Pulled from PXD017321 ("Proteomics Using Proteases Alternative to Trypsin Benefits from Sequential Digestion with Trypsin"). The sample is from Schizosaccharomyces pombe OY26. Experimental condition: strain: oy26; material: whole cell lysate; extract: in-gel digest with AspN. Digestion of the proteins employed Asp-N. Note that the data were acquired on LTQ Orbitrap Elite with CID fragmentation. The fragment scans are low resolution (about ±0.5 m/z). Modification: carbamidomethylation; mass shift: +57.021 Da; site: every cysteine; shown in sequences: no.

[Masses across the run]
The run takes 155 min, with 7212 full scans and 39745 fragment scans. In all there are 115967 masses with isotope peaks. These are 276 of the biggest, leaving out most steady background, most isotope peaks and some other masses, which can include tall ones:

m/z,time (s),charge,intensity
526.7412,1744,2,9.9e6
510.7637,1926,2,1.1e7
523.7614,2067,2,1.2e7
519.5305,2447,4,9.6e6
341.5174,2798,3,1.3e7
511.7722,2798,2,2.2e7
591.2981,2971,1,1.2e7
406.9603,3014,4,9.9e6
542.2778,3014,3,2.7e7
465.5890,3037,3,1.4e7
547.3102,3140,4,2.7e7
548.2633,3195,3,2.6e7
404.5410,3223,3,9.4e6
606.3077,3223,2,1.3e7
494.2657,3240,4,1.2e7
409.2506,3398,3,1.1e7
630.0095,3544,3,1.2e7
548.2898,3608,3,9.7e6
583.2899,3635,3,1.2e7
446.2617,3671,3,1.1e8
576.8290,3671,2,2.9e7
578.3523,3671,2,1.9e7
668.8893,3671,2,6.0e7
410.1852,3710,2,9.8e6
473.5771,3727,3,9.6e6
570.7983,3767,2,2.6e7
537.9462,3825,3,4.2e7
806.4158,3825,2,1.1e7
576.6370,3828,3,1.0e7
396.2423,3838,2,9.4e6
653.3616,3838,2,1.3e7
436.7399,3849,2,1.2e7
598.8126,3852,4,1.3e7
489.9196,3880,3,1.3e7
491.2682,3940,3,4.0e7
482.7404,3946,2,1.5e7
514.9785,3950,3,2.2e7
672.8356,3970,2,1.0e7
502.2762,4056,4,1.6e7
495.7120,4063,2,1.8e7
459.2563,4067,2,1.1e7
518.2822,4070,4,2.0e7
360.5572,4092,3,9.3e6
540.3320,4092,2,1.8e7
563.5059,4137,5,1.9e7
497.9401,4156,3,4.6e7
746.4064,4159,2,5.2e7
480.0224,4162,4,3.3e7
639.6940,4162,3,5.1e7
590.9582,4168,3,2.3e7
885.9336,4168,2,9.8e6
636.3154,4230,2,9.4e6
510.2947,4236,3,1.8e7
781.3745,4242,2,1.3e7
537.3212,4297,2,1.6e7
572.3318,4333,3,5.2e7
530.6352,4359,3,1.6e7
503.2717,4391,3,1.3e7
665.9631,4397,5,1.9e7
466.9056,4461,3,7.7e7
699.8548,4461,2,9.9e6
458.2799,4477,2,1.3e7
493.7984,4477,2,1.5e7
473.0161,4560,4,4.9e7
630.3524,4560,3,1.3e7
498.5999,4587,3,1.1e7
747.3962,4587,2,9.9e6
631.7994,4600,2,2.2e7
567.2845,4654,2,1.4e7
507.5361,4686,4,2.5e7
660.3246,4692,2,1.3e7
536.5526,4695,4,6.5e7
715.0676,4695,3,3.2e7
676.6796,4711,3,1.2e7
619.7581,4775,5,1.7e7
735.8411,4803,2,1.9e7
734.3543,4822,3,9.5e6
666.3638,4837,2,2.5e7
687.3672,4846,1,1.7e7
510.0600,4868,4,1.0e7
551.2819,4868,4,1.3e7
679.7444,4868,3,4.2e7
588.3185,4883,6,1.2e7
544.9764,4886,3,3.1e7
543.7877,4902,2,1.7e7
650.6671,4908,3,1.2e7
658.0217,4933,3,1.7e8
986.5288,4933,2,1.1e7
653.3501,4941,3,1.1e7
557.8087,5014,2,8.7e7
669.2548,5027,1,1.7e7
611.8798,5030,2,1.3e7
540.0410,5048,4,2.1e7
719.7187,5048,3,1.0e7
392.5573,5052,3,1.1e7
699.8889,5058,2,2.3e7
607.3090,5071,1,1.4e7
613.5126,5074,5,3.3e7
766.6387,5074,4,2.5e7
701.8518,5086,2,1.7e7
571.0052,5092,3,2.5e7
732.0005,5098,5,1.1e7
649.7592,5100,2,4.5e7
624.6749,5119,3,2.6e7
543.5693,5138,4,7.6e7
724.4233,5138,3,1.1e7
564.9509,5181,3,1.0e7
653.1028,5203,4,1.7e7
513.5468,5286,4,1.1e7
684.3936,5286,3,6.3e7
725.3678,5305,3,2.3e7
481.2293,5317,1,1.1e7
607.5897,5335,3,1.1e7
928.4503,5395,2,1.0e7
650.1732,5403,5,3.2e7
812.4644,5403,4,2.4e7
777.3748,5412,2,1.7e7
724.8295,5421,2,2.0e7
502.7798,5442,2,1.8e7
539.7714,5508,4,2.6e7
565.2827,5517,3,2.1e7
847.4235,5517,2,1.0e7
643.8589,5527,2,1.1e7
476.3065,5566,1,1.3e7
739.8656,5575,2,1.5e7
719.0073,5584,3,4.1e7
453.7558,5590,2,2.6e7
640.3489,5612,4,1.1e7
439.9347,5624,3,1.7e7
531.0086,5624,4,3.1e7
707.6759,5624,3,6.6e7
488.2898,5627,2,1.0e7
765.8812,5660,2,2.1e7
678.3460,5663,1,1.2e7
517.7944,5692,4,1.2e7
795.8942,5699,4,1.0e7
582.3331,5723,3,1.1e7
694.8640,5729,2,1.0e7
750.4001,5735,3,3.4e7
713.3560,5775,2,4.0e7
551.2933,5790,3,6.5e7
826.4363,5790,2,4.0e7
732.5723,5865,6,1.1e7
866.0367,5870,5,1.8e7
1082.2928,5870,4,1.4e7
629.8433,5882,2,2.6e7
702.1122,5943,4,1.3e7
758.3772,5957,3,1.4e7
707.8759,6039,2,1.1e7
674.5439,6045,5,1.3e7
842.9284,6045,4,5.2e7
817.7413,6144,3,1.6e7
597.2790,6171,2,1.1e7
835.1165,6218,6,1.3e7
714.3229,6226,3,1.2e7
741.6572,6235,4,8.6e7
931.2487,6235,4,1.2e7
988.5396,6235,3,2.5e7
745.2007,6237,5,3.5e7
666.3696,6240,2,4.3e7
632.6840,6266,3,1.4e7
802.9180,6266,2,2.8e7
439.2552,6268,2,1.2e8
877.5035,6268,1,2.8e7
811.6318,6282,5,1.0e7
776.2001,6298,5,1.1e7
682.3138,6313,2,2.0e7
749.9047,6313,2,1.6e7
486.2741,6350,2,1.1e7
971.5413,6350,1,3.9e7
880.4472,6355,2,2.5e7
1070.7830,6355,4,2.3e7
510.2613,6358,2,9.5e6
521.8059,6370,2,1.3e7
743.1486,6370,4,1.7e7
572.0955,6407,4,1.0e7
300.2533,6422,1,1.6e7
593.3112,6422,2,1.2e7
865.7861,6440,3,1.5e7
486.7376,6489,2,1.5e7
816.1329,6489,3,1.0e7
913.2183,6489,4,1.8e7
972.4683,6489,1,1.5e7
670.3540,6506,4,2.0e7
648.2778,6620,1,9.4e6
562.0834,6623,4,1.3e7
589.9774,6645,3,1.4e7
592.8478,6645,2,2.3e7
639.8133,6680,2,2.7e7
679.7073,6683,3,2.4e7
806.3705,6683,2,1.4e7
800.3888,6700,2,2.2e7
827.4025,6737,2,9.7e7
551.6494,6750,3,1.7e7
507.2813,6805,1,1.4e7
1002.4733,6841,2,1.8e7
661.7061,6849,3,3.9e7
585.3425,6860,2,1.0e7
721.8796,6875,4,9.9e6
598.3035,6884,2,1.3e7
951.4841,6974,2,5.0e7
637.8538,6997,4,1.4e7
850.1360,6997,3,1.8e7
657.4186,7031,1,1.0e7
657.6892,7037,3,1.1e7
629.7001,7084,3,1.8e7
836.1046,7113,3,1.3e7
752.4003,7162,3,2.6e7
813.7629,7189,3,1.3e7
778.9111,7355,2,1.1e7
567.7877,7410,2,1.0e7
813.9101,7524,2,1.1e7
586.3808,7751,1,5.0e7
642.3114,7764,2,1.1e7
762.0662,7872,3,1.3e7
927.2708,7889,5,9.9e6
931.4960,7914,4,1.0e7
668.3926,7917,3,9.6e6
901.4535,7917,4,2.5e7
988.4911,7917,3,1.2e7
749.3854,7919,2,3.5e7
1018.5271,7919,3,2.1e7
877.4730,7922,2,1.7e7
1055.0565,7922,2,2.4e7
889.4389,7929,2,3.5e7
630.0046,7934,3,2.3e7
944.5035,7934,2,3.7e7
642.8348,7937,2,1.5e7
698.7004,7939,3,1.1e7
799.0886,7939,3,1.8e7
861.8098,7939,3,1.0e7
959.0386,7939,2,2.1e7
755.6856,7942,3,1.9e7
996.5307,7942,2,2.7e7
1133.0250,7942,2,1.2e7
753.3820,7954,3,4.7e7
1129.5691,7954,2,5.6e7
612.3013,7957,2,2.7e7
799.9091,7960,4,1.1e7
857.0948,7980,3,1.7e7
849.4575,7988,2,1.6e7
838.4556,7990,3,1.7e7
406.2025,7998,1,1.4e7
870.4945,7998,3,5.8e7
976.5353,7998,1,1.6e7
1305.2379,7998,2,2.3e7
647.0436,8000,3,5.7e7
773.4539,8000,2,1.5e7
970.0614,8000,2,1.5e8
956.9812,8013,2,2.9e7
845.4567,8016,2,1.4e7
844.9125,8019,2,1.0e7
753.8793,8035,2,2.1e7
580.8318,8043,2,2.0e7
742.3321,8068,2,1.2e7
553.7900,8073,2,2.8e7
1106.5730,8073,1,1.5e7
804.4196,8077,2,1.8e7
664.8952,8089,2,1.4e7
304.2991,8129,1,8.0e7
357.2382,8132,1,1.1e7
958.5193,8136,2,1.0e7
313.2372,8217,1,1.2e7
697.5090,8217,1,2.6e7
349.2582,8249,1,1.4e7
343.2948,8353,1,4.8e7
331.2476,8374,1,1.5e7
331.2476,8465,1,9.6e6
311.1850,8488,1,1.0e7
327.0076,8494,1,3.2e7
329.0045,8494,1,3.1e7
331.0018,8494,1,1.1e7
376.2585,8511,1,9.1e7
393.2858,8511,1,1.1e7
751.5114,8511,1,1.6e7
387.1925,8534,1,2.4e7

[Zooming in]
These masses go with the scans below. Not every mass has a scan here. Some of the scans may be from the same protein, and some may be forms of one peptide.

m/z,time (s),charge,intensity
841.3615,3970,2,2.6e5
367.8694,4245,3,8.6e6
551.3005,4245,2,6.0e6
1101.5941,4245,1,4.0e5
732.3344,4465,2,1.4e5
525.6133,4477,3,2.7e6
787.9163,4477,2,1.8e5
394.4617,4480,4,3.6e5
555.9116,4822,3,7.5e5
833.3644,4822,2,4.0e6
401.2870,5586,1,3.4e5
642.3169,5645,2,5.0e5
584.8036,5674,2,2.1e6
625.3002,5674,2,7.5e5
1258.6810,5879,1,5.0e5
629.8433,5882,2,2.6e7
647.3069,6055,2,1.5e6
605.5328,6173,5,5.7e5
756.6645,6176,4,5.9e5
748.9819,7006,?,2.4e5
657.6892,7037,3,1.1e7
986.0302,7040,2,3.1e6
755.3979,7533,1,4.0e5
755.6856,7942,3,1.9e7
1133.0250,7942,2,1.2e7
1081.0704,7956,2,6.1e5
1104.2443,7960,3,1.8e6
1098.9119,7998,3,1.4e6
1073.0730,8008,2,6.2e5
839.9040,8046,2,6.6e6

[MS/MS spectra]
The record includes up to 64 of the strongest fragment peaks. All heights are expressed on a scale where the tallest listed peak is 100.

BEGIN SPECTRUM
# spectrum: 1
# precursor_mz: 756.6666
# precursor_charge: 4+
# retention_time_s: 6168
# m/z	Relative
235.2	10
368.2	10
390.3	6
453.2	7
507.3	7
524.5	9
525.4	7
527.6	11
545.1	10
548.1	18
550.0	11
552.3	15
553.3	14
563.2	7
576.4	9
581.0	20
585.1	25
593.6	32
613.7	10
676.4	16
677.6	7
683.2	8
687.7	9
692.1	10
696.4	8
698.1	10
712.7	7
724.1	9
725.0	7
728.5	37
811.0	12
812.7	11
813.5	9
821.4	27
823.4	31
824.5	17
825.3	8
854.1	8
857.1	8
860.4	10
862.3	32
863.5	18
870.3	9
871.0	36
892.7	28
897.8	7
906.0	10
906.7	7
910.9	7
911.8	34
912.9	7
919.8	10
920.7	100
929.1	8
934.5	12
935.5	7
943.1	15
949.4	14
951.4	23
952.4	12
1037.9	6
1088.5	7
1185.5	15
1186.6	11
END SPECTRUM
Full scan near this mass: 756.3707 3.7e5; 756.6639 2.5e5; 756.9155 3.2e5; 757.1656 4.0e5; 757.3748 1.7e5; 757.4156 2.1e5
Leading candidate: DVREVARRADILVFVVPHQFIERVC
Chance of being right: 99%
Other contenders: none close
Fragment ions:
y9^2+	593.6
y6	823.4
b14^2+ or b21^3+	821.4
b10^2+	585.1
y7	951.4
y6 iso1	824.5
y5	676.4
y9	1185.5
b24^3+	949.4
y7 iso1	952.4
y7-NH3	934.5
y9 iso1	1186.6
b9^2+	527.6
b12^2+	698.1
y8^2+ or y4-H2O	545.1
y4	563.2
y5 iso1	677.6
y7-NH3 iso1	935.5
y8	1088.5

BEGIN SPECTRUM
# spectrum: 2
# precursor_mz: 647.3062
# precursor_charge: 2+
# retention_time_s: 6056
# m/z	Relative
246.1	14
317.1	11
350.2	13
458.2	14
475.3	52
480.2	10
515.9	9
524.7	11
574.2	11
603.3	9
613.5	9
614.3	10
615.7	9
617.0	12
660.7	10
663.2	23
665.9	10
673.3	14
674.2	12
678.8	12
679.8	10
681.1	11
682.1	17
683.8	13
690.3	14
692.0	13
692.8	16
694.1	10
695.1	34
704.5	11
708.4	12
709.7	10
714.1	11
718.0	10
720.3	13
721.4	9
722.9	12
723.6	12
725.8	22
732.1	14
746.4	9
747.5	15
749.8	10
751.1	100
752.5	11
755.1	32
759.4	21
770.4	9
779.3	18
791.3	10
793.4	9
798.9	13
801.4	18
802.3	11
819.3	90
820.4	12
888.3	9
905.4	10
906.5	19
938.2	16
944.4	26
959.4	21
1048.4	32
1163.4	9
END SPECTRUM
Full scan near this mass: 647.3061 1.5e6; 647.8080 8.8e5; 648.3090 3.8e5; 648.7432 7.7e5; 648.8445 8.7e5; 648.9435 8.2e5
Leading candidate: (ac)-SGYGQQGVSAANI
Chance of being right: 99%
Other contenders: none close
Fragment ions:
b8	819.3
y5	475.3
b11	1048.4
y10	944.4
b6	663.2
b10-H2O	959.4
y8	759.4
b9	906.5
b8-H2O	801.4
y5-NH3	458.2
y2	246.1
b3	350.2
b7	720.3
b8 iso1	820.4
y6	574.2
y3	317.1
b9-H2O	888.3

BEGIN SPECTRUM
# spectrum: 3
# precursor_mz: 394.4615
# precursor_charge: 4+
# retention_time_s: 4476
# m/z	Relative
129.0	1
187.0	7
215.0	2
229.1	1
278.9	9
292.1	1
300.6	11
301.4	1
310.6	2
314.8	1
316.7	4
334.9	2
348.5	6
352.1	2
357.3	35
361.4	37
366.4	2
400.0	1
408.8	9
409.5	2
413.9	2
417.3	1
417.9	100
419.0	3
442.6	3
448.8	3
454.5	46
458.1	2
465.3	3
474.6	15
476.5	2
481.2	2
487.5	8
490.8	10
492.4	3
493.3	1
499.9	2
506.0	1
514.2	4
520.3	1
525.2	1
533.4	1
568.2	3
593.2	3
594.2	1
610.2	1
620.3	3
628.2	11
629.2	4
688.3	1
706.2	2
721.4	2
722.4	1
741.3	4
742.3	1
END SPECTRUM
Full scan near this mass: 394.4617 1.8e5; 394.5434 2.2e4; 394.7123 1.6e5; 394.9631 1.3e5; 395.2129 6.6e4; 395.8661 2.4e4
Leading candidate: DVHEFLLTKDMVK
Chance of being right: 99%
Other contenders: none close
Fragment ions:
y7^2+	417.9
y11^3+	454.5
y6^2+	361.4
y8^2+	474.6
b5	628.2
y7^3+	278.9
y10^3+ or y7-H2O^2+	408.8
a2	187.0
b6	741.3
y8^3+	316.7
b5 iso1	629.2
y5	620.3
y8-H2O^2+	465.3
b4	481.2
b2	215.0
b6 iso1	742.3

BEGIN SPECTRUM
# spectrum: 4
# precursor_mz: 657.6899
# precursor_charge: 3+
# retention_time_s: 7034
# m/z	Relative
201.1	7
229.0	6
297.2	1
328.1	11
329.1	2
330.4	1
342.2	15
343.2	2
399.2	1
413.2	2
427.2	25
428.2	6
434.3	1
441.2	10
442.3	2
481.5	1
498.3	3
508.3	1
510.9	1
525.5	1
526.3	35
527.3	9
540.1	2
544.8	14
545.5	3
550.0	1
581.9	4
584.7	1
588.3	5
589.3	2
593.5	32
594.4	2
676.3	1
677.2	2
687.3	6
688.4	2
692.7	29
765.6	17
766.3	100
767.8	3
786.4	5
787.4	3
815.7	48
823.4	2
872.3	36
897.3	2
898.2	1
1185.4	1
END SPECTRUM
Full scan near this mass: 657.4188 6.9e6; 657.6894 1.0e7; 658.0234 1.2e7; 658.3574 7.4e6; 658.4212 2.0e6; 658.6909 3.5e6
Leading candidate: DILVFVVPHQFIERVC
Chance of being right: 99%
Other contenders: none close
Fragment ions:
y12^2+	766.3
y13^2+	815.7
y14^2+	872.3
y9^2+	593.5
y11^2+	692.7
b3	342.2
y8^2+	544.8
b4	441.2
a2	201.1
b2	229.0
b6	687.3
b7	786.4
b5	588.3
y14^3+	581.9
b7 iso1	787.4
b15^2+	897.3
a4	413.2
b6 iso1	688.4
b5 iso1	589.3
b4 iso1	442.3

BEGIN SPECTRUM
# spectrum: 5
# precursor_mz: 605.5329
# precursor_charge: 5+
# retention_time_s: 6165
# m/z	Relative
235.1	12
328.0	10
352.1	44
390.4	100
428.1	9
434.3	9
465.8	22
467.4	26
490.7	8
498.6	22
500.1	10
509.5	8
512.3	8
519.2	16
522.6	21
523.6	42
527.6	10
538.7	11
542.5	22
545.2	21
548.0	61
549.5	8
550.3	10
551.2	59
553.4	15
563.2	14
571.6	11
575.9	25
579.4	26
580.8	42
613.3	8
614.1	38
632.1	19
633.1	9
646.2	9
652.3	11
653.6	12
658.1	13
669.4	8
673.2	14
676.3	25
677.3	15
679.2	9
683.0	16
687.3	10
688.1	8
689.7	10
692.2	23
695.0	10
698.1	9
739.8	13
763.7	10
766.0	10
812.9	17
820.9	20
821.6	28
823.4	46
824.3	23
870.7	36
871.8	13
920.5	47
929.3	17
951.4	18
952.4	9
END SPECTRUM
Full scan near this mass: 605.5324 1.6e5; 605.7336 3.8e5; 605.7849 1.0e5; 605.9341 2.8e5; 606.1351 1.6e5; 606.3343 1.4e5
Same neutral mass as scan 1, in a different charge state and at about the same time. The peaks in common include that scan's b9^2+, b12^2+, y4, y5, y6 and y7.
Leading candidate: DVREVARRADILVFVVPHQFIERVC
Chance of being right: 99%
Other contenders: none close
Fragment ions:
b14^3+	548.0
b16^2+	920.5
y6	823.4
b15^3+	580.8
b16^3+	614.1
b15^2+	870.7
y5	676.3
y6 iso1	824.3
b14^2+	820.9
y7	951.4
y4	563.2
y12^2+	766.0
b9^2+	527.6
b4	500.1
y7 iso1	952.4
y3	434.3
b12^2+	698.1

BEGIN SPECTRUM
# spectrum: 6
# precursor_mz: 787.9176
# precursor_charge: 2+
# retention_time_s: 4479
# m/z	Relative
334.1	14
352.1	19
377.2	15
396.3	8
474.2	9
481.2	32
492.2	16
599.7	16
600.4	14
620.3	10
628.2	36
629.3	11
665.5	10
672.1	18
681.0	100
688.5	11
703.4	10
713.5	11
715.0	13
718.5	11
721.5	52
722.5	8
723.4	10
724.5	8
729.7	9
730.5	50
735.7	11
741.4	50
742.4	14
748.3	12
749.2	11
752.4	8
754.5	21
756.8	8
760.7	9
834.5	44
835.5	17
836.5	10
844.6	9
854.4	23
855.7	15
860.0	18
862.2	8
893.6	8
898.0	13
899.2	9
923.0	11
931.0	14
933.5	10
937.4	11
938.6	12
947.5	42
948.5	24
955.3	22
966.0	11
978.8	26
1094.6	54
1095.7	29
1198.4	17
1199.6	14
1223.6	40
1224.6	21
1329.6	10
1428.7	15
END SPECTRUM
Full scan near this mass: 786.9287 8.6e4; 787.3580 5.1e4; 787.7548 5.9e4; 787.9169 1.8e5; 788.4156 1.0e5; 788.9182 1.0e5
The same neutral mass as scan 3, at another charge and at about the same time. The peaks in common include that scan's b4, b5, b6 and y5.
Leading candidate: DVHEFLLTKDMVK
Chance of being right: 99%
Other contenders: none close
Fragment ions:
y11^2+	681.0
y9	1094.6
y6	721.5
b6	741.4
y12^2+	730.5
y7	834.5
y8	947.5
y10	1223.6
b5	628.2
b4	481.2
y9 iso1	1095.7
y8 iso1	948.5
b7	854.4
b8	955.3
y10 iso1	1224.6
b3	352.1
y7 iso1	835.5
b10	1198.4
y4	492.2
y3	377.2
b12	1428.7
b3-H2O	334.1
b6 iso1	742.4
b10 iso1	1199.6
b12^2+	715.0
b8-H2O	937.4
b5 iso1	629.3
b6-H2O	723.4
b11^2+	665.5
y5	620.3
b11	1329.6
y4-H2O or y8^2+	474.2
y6 iso1	722.5

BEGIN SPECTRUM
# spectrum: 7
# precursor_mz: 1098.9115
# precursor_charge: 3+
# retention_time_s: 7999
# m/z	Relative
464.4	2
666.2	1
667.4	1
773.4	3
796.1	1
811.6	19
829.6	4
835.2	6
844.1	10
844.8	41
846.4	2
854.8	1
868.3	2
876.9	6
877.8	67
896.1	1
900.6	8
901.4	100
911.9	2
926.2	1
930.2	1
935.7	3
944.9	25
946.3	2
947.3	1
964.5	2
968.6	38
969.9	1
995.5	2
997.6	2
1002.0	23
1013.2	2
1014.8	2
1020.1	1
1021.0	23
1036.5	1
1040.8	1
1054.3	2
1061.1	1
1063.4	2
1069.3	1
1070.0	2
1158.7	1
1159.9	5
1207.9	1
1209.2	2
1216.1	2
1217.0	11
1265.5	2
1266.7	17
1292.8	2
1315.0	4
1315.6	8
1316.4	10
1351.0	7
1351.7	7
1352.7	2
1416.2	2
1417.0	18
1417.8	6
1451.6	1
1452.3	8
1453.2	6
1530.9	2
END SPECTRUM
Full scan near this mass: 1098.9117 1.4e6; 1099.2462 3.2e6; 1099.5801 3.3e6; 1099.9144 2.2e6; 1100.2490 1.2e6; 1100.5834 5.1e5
Leading candidate: DRPYFSVVSVDDVAGVALGGALKNVVAMAVGFA
Chance of being right: 90%
Other contenders: none close
Fragment ions:
y18^2+	844.8
b29^3+	968.6
b28^3+	944.9
b26^2+	1315.6
b27^2+	1351.0
b8	964.5
b28^2+	1416.2
y5	464.4

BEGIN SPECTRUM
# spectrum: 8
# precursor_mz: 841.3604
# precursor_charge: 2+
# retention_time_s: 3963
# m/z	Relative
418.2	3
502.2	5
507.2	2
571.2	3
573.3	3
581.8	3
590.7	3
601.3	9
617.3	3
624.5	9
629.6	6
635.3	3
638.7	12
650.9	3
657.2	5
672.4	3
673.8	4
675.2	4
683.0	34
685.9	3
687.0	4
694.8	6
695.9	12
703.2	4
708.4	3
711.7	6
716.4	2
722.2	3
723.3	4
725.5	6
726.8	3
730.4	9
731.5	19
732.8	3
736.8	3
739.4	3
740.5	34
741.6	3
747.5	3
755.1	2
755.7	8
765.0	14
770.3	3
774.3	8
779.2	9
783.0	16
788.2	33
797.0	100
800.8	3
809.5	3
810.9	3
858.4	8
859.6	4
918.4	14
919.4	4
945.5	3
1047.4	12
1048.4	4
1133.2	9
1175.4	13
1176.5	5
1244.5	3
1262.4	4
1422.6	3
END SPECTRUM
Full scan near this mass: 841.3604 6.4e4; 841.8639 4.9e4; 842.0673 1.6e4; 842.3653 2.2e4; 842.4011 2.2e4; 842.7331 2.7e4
Leading candidate: DSDPRTM(ox)VEQSCGIA
Chance of being right: 99%
Other contenders: none close
Fragment ions:
b14^2+	797.0
y12^2+	683.0
y13^2+ or b13^2+	740.5
y13-H2O^2+ or b13-H2O^2+	731.5
b8	918.4
b10	1175.4
b9	1047.4
b10 iso1	1176.5
b11	1262.4
b9 iso1	1048.4
b8 iso1	919.4
b5	571.2
y6-H2O	617.3
y6	635.3
b12	1422.6
b6	672.4
b11-H2O	1244.5
y5	507.2

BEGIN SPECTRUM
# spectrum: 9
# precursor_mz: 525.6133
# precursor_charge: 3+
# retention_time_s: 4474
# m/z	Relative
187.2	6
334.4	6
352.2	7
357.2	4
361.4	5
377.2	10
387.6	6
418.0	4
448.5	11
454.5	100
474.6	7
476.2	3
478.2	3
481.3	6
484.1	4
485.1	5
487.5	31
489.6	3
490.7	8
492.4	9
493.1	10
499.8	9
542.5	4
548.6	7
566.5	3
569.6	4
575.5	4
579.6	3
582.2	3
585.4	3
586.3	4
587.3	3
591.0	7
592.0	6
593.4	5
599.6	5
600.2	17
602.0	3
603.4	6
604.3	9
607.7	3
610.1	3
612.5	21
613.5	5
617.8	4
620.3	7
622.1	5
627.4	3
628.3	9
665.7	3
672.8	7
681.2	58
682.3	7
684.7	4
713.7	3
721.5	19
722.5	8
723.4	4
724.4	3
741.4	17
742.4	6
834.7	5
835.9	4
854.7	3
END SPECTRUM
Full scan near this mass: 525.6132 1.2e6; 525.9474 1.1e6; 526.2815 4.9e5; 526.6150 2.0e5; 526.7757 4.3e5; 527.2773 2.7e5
The same neutral mass as scan 3, in a different charge state and at about the same time. The peaks in common include scan 3's b4, b5, b6, y5 and y11^3+.
Leading candidate: DVHEFLLTKDMVK
Chance of being right: 99%
Other contenders: none close
Fragment ions:
y11^3+	454.5
y11^2+	681.2
y12^3+	487.5
y10^2+	612.5
y6	721.5
b6	741.4
b10^2+ or a5	600.2
y3	377.2
b5	628.3
y4	492.4
y6 iso1	722.5
b3	352.2
y5	620.3
b4	481.3
b6 iso1	742.4
b8^2+	478.2

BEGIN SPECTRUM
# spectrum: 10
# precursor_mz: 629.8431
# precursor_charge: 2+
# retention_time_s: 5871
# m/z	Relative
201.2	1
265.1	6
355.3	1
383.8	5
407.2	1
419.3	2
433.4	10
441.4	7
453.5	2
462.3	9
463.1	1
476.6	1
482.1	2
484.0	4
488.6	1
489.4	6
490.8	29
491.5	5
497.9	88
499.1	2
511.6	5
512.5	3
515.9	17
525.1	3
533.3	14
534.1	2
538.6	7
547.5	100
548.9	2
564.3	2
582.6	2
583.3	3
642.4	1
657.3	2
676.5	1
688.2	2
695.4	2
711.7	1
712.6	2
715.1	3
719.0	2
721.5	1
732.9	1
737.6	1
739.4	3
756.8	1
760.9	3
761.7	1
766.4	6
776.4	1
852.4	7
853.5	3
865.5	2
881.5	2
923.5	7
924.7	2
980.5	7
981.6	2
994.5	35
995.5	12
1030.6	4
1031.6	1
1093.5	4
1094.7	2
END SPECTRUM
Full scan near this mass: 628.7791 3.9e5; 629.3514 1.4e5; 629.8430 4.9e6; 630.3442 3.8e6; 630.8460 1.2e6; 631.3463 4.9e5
Leading candidate: DIPREQIAAVF
Chance of being right: 99%
Other contenders: none close
Fragment ions:
b10^2+	547.5
b9^2+	497.9
b9	994.5
y9^2+	515.9
b9 iso1	995.5
b8^2+	462.3
b7	852.4
b8	923.5
y2	265.1
y9	1030.6
b10	1093.5
a5	583.3
b6	739.4
b7 iso1	853.5
b10 iso1	1094.7
b8 iso1	924.7
y4	407.2
y9 iso1	1031.6

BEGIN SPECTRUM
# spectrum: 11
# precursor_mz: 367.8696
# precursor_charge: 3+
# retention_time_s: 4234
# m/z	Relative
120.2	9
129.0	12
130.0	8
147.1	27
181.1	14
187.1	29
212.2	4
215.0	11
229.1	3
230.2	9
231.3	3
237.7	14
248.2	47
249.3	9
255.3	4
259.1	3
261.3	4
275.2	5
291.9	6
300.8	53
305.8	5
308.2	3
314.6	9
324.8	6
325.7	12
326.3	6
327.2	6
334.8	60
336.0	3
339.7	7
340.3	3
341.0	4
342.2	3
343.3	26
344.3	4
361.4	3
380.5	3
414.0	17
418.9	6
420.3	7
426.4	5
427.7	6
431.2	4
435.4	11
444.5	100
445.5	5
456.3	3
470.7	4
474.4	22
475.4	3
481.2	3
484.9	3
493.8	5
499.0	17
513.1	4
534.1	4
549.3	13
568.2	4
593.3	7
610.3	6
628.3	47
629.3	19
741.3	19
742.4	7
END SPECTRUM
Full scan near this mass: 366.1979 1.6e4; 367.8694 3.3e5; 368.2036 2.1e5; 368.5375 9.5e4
Compared with scan 3, the neutral mass is about 473.23 Da lighter. Recurring here: that scan's b2, b4, b5 and b6. Moved by the same mass, divided by the ion's charge: scan 3's y5 to 147.1 (y1 here), y7^2+ to 181.1 (y3^2+ here), y8^2+ to 237.7 (y4^2+ here).
Leading candidate: DVHEFLLTK
Chance of being right: 99%
Other contenders: none close
Fragment ions:
y7^2+	444.5
y2	248.2
b5	628.3
a2	187.1
y1	147.1
y3-H2O	343.3
y4	474.4
b6	741.3
b5 iso1	629.3
y4^2+	237.7
y3^2+	181.1
y1-H2O	129.0
b2	215.0
y7-H2O^2+	435.4
immonium F	120.2
y2-H2O	230.2
b5^2+	314.6
b6 iso1	742.4
b7^2+	427.7
b5-H2O	610.3
y8^2+	493.8
y4 iso1	475.4
b4	481.2

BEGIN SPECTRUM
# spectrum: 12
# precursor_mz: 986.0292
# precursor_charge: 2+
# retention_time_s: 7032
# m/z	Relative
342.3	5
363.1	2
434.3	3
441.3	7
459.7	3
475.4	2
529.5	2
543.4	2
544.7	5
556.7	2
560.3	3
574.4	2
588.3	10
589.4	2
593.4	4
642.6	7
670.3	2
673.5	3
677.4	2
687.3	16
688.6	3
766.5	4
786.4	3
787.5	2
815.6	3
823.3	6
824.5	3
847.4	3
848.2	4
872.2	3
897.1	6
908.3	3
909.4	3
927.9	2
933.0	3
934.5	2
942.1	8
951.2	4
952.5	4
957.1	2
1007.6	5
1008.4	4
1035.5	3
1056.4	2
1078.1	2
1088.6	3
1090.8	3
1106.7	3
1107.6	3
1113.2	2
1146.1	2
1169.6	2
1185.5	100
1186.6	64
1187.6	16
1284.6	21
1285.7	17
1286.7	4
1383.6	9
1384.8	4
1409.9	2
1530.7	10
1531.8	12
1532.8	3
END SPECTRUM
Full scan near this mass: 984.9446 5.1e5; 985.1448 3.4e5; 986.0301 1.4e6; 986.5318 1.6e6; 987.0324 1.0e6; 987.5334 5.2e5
Same neutral mass as scan 4, in a different charge state and at about the same time. The peaks in common include that scan's b3, b4, b5, b6, b7, y8^2+ and y9^2+.
Leading candidate: DILVFVVPHQFIERVC
Chance of being right: 99%
Other contenders: none close
Fragment ions:
y9	1185.5
y9 iso1	1186.6
y10	1284.6
y10 iso1	1285.7
b6	687.3
y12	1530.7
b5	588.3
y11	1383.6
b4	441.3
y6	823.3
y8^2+	544.7
b3	342.3
y11 iso1	1384.8
y9^2+	593.4
y8	1088.6
b7	786.4
a5	560.3
b6-NH3	670.3
b5 iso1	589.4
y7-NH3	934.5

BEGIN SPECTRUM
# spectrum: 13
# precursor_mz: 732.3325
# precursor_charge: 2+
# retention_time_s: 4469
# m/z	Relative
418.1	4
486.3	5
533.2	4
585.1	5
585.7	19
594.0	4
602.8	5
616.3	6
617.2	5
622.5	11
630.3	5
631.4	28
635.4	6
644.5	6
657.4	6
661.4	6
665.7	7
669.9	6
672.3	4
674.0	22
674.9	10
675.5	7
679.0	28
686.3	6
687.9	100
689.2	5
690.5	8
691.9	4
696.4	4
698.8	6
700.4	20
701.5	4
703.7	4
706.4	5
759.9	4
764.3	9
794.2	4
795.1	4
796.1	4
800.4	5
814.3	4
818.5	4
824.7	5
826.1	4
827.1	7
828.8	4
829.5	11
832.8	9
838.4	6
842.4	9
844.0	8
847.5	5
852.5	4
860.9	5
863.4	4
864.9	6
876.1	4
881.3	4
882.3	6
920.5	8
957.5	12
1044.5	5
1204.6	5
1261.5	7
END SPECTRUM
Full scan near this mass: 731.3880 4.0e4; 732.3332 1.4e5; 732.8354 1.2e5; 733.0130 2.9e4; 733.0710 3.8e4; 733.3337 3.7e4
Against scan 8, the neutral mass is about 218.06 Da lighter. Moved by the same mass: scan 8's b8 to 700.4 (b6 here), b9 to 829.5 (b7 here), b10 to 957.5 (b8 here), b11 to 1044.5 (b9 here), b12 to 1204.6 (b10 here).
Leading candidate: DPRTMVEQSCGIA
Chance of being right: 99%
Other contenders: none close
Fragment ions:
b12^2+	687.9
b11^2+	631.4
b6	700.4
b8	957.5
b7	829.5
y7	764.3
b11	1261.5
b10	1204.6
b9	1044.5
y8	863.4
b6 iso1	701.5

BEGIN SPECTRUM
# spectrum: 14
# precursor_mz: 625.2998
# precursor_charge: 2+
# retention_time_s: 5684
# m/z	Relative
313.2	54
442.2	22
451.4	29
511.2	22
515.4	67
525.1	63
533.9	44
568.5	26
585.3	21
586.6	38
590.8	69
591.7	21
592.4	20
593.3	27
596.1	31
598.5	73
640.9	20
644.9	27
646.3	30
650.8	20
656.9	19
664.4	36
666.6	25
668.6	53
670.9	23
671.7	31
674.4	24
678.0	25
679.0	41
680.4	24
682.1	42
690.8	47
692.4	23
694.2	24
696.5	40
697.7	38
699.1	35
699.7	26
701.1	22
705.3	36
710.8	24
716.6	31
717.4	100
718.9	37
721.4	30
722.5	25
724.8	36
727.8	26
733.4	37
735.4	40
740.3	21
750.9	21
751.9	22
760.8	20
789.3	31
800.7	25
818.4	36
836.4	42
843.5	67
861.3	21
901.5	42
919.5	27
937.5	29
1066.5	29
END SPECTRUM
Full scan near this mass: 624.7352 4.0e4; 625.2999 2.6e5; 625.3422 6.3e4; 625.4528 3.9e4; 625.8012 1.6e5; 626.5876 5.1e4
Leading candidate: EMQKFATTFF
Chance of being right: 99%
Other contenders: none close
Fragment ions:
b6-H2O	717.4
y4	515.4
y2	313.2
b7	836.4
b6	735.4
y6	733.4
b7-H2O	818.4
b5	664.4
b5-H2O	646.3
b9-H2O	1066.5
b8	937.5
b8-H2O	919.5
y7	861.3

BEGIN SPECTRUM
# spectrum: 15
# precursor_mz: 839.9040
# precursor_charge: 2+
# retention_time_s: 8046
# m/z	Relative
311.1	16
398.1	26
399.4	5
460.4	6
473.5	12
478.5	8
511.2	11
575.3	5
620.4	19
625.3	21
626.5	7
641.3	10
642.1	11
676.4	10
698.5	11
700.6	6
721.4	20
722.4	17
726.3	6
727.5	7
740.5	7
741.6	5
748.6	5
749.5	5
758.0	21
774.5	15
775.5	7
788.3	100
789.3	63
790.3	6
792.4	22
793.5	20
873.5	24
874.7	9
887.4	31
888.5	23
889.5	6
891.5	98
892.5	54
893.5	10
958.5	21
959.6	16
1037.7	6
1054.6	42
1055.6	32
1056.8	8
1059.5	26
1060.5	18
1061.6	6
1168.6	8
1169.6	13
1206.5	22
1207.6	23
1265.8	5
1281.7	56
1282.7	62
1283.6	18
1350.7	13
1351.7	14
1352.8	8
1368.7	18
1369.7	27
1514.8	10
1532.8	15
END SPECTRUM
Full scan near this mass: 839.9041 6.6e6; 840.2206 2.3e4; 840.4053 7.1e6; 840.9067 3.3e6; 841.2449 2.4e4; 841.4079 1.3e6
Leading candidate: DFPLFTAVYNISYE
Chance of being right: 99%
Other contenders: none close
Fragment ions:
y6	788.3
b8	891.5
y6 iso1	789.3
b11	1281.7
b8 iso1	892.5
b9	1054.6
b9 iso1	1055.6
y7	887.4
y3	398.1
y9	1059.5
b8-H2O	873.5
b7	792.4
y10	1206.5
y8	958.5
y5	625.3
b6	721.4
b5	620.4
y9 iso1	1060.5
b12	1368.7
y2	311.1
y8 iso1	959.6
b7-H2O	774.5
b12-NH3	1351.7
b12-H2O	1350.7
b4	473.5
y4	511.2
b13-NH3	1514.8
b10	1168.6
b12-NH3 iso1	1352.8
y5 iso1	626.5
b7-H2O iso1	775.5

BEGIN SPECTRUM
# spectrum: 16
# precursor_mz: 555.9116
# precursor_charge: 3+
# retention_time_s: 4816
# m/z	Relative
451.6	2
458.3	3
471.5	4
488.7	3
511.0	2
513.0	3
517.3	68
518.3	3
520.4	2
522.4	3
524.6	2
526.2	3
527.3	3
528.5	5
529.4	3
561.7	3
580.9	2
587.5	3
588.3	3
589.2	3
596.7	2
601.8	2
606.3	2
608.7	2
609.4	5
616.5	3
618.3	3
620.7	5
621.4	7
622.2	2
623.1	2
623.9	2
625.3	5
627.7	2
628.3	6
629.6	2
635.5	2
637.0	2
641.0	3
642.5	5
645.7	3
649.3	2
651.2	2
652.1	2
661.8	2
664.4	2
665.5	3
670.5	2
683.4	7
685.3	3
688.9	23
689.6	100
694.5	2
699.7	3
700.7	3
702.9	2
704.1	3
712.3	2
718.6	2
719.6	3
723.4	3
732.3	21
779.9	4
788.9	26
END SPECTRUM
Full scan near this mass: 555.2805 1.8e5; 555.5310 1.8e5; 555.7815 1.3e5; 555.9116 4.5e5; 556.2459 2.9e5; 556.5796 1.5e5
Leading candidate: DSDPRTMVEQSCGIA
Chance of being right: 90%
Other contenders: none close
Fragment ions:
b14^2+	788.9
y13^2+ or b13^2+	732.3

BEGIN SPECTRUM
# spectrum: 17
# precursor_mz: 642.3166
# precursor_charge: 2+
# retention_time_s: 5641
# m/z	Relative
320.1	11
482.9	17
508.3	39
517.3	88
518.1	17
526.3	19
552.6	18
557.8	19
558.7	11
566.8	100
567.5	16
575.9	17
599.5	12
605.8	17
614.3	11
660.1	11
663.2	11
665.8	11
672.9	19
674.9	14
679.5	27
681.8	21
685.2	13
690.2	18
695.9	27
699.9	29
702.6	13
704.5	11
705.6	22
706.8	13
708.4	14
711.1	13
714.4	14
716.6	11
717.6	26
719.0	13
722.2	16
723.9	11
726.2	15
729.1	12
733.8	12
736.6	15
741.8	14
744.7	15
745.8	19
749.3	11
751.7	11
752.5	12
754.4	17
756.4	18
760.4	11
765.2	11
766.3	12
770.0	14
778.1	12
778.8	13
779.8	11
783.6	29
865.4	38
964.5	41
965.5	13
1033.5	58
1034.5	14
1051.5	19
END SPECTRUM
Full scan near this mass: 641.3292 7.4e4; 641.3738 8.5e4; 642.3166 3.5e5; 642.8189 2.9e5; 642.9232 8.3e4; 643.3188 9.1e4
Leading candidate: DRPYFSVVSVD
Chance of being right: 99%
Other contenders: none close
Fragment ions:
b9-H2O	1033.5
b8	964.5
b7	865.4
b9	1051.5
b8 iso1	965.5
b6	766.3
b6-NH3	749.3
y3	320.1

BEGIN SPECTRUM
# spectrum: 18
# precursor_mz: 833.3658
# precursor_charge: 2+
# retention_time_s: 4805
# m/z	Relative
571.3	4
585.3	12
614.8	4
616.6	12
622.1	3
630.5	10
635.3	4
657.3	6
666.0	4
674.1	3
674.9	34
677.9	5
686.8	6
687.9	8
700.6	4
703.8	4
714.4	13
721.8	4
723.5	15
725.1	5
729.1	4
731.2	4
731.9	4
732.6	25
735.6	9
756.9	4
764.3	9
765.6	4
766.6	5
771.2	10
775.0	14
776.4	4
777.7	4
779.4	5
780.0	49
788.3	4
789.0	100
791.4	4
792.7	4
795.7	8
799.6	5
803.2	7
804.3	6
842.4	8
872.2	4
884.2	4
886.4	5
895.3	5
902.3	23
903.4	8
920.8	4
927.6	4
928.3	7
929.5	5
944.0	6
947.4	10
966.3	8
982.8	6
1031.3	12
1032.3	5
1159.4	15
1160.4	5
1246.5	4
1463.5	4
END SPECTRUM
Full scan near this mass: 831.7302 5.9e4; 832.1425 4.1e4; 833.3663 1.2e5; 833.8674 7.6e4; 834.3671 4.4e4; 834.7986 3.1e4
Relative to scan 8, the neutral mass is about 15.99 Da lighter. The peaks in common include that scan's y6. Shifted by that mass, divided by the ion's charge: scan 8's b8 to 902.3, b9 to 1031.3, b10 to 1159.4, b11 to 1246.5, b14^2+ to 789.0.
Leading candidate: DSDPRTMVEQSCGIA
Chance of being right: 99%
Other contenders: none close
Fragment ions:
b14^2+	789.0
y12^2+	674.9
y13^2+ or b13^2+	732.6
b8	902.3
b10	1159.4
b9	1031.3
y7	764.3
b8 iso1	903.4
b7	803.2
b10 iso1	1160.4
b9 iso1	1032.3
b11	1246.5
y6	635.3

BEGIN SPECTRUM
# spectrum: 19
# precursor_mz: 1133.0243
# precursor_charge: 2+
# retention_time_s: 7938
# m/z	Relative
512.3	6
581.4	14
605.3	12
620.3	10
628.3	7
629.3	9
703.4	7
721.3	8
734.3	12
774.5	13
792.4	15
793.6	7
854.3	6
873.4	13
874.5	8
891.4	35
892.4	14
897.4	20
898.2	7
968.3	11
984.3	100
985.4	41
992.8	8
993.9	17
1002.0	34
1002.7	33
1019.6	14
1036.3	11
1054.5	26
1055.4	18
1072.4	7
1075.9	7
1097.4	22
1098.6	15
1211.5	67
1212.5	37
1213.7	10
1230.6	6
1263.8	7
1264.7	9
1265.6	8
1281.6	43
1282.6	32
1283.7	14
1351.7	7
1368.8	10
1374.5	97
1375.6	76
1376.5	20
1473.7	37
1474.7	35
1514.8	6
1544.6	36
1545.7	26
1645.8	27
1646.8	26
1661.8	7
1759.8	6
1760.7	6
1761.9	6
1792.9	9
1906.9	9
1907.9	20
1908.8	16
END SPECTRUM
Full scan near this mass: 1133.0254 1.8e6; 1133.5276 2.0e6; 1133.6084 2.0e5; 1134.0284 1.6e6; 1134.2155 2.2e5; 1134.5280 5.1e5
Relative to scan 15, this peptide measures about 586.24 Da heavier. Shared peaks include that scan's b5, b6, b7, b8, b9 and b11. Moved by the same mass: scan 15's y2 to 897.4 (y7 here), y3 to 984.3 (y8 here), y4 to 1097.4 (y9 here), y5 to 1211.5 (y10 here), y6 to 1374.5 (y11 here).
Leading candidate: DFPLFTAVYNISYEDMDPK
Chance of being right: 99%
Other contenders: none close
Fragment ions:
y8	984.3
y11	1374.5
y11 iso1	1375.6
y10	1211.5
b11	1281.6
y8 iso1	985.4
y12	1473.7
y10 iso1	1212.5
y13	1544.6
b8	891.4
y12 iso1	1474.7
y17^2+	1002.0
b11 iso1	1282.6
y14	1645.8
y13 iso1	1545.7
b9	1054.5
y14 iso1	1646.8
y9	1097.4
y7	897.4
b9 iso1	1055.4
b7	792.4
b8 iso1	892.4
b8-H2O	873.4
y5	605.3
y6	734.3
b5	620.3
b16	1906.9
y15	1792.9
b11-NH3	1264.7
b11-NH3 iso1	1265.6
b6	721.3
y17-H2O^2+	992.8
b8-H2O iso1	874.5
y7 iso1	898.2
b12-NH3	1351.7
b6-H2O	703.4

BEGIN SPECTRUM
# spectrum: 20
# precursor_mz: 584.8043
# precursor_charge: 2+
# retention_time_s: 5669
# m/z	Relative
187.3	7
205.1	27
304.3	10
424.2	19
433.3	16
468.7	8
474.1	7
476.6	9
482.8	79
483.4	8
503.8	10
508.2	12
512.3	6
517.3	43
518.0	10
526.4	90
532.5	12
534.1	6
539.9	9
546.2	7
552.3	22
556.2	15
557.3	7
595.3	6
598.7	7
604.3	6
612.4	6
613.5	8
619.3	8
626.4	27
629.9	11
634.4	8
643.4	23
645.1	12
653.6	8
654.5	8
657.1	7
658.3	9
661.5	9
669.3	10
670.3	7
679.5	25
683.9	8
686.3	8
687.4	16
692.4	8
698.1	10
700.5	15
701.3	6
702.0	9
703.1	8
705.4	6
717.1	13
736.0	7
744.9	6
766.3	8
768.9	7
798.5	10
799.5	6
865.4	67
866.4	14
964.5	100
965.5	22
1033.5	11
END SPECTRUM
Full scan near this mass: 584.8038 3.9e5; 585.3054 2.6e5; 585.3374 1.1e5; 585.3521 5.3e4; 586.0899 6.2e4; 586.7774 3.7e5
Relative to scan 17, the neutral mass is about 115.02 Da lighter. Shared peaks include that scan's b6, b7 and b8. Moved by the same mass: scan 17's y3 to 205.1 (y2 here).
Leading candidate: DRPYFSVVSV
Chance of being right: 99%
Other contenders: none close
Fragment ions:
b8	964.5
b9^2+	526.4
b8^2+	482.8
b7	865.4
y2	205.1
b5	679.5
b8 iso1	965.5
b7^2+	433.3
b7 iso1	866.4
b9-H2O	1033.5
y3	304.3
b5-H2O	661.5
b6	766.3
y6-H2O	619.3

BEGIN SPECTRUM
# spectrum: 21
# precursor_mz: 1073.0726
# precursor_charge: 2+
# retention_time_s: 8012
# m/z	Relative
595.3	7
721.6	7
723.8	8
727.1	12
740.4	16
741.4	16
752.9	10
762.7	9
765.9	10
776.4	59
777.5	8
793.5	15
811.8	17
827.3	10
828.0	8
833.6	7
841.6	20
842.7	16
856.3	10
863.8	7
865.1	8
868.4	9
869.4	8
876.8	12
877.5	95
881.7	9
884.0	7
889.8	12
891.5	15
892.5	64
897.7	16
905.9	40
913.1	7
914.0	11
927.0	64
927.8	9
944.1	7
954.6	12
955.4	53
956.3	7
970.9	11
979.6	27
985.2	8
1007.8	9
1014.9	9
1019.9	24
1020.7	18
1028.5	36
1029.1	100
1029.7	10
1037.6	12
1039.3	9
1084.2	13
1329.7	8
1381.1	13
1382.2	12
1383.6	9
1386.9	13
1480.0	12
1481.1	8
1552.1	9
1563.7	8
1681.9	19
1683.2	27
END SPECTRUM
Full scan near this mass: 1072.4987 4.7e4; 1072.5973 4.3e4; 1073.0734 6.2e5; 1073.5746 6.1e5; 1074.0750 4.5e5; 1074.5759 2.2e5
Leading candidate: DDVAGVALGGALKNVVAMAVGFA
Chance of being right: 90%
Other contenders: none close
Fragment ions:
b20^2+	927.0
b17^2+	776.4
b21^2+	955.4
b22^2+	1028.5
b18^2+	841.6
b18	1681.9
b16	1480.0
a10	827.3
b16 iso1	1481.1
y14-H2O	1329.7
y6	595.3

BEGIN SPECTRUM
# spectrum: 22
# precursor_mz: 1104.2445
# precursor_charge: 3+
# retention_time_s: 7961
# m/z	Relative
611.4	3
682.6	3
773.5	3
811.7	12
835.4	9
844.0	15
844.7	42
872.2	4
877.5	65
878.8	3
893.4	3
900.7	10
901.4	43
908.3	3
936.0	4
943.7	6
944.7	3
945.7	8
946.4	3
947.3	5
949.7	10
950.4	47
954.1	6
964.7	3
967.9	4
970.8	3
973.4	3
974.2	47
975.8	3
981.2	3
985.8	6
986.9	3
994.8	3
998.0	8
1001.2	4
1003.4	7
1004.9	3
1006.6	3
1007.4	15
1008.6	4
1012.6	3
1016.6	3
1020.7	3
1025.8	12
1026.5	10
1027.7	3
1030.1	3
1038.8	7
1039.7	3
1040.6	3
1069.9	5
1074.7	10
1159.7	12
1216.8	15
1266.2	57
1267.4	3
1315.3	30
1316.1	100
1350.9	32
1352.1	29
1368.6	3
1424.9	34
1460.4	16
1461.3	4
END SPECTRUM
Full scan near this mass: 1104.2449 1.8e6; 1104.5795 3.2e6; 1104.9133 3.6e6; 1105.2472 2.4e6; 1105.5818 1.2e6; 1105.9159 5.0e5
Leading candidate: DRPYFSVVSVDDVAGVALGGALKNVVAM(ox)AVGFA
Chance of being right: 90%
Other contenders: none close
Fragment ions:
b26^3+	877.5
b27^2+	1350.9
b26^2+	1315.3
b31^3+	1025.8
b32^3+	1074.7
b21^2+	1038.8
y6	611.4

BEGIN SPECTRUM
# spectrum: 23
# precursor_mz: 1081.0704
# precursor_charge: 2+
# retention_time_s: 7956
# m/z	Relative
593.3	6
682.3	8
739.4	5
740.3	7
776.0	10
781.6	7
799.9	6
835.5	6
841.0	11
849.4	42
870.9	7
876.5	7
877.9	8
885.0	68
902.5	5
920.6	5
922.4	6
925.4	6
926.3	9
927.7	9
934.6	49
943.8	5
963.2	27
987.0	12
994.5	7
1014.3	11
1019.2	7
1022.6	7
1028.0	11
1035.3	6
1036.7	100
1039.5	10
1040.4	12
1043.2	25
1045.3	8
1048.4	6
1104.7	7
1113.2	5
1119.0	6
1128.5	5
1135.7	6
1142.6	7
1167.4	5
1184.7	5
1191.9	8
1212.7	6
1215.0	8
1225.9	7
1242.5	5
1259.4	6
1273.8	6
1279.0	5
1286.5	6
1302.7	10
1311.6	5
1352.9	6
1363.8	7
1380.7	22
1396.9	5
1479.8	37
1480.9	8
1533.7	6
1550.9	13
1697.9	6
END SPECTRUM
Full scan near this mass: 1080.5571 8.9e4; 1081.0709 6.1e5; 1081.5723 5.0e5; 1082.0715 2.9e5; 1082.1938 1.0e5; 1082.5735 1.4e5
Compared with scan 21, the neutral mass is about 16.00 Da heavier. Shared peaks include that scan's b16 and b17^2+. Moved by the same mass, divided by the ion's charge: scan 21's b18 to 1697.9, b18^2+ to 849.4, b20^2+ to 934.6, b21^2+ to 963.2, b22^2+ to 1036.7.
Leading candidate: DDVAGVALGGALKNVVAM(ox)AVGFA
Chance of being right: 99%
Other contenders: none close
Fragment ions:
b22^2+	1036.7
b19^2+	885.0
b20^2+	934.6
b18^2+	849.4
b16	1479.8
b21^2+	963.2
b15	1380.7
b17	1550.9
b12	1039.5
b17^2+	776.0
b16 iso1	1480.9
y7	682.3
y10	994.5
y6-H2O	593.3
b18	1697.9

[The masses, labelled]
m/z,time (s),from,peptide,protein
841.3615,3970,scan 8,DSDPRTM(ox)VEQSCGIA,gpd1
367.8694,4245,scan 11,DVHEFLLTK,gpd1
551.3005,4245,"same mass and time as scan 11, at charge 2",DVHEFLLTK,gpd1
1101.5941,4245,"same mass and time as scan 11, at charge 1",DVHEFLLTK,gpd1
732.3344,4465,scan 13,DPRTMVEQSCGIA,gpd1
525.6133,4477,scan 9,DVHEFLLTKDMVK,gpd1
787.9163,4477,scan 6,DVHEFLLTKDMVK,gpd1
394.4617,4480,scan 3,DVHEFLLTKDMVK,gpd1
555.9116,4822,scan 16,DSDPRTMVEQSCGIA,gpd1
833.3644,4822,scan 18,DSDPRTMVEQSCGIA,gpd1
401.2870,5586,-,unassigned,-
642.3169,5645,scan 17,DRPYFSVVSVD,gpd1
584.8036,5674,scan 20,DRPYFSVVSV,gpd1
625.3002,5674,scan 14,EMQKFATTFF,gpd1
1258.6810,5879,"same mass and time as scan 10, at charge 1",DIPREQIAAVF,gpd1
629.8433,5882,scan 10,DIPREQIAAVF,gpd1
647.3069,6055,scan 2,(ac)-SGYGQQGVSAANI,gpd1
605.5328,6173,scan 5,DVREVARRADILVFVVPHQFIERVC,gpd1
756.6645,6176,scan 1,DVREVARRADILVFVVPHQFIERVC,gpd1
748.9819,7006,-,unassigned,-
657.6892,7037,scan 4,DILVFVVPHQFIERVC,gpd1
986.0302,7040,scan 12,DILVFVVPHQFIERVC,gpd1
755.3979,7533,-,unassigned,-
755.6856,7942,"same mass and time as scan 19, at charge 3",DFPLFTAVYNISYEDMDPK,gpd1
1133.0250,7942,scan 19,DFPLFTAVYNISYEDMDPK,gpd1
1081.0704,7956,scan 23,DDVAGVALGGALKNVVAM(ox)AVGFA,gpd1
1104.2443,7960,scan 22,DRPYFSVVSVDDVAGVALGGALKNVVAM(ox)AVGFA,gpd1
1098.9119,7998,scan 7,DRPYFSVVSVDDVAGVALGGALKNVVAMAVGFA,gpd1
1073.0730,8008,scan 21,DDVAGVALGGALKNVVAMAVGFA,gpd1
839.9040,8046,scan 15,DFPLFTAVYNISYE,gpd1

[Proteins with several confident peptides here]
- Scans 1, 2, 3, 4, 5, 6, 7, 8, 9, 10, 11, 12, 13, 14, 15, 16, 17, 18, 19, 20, 21, 22 and 23: 15 peptides of Glycerol-3-phosphate dehydrogenase [NAD(+)] 1 (gpd1, P21696). These scans cover residues 2-14, 102-126, 199-242, 262-286 and 332-363 of its 385 residues.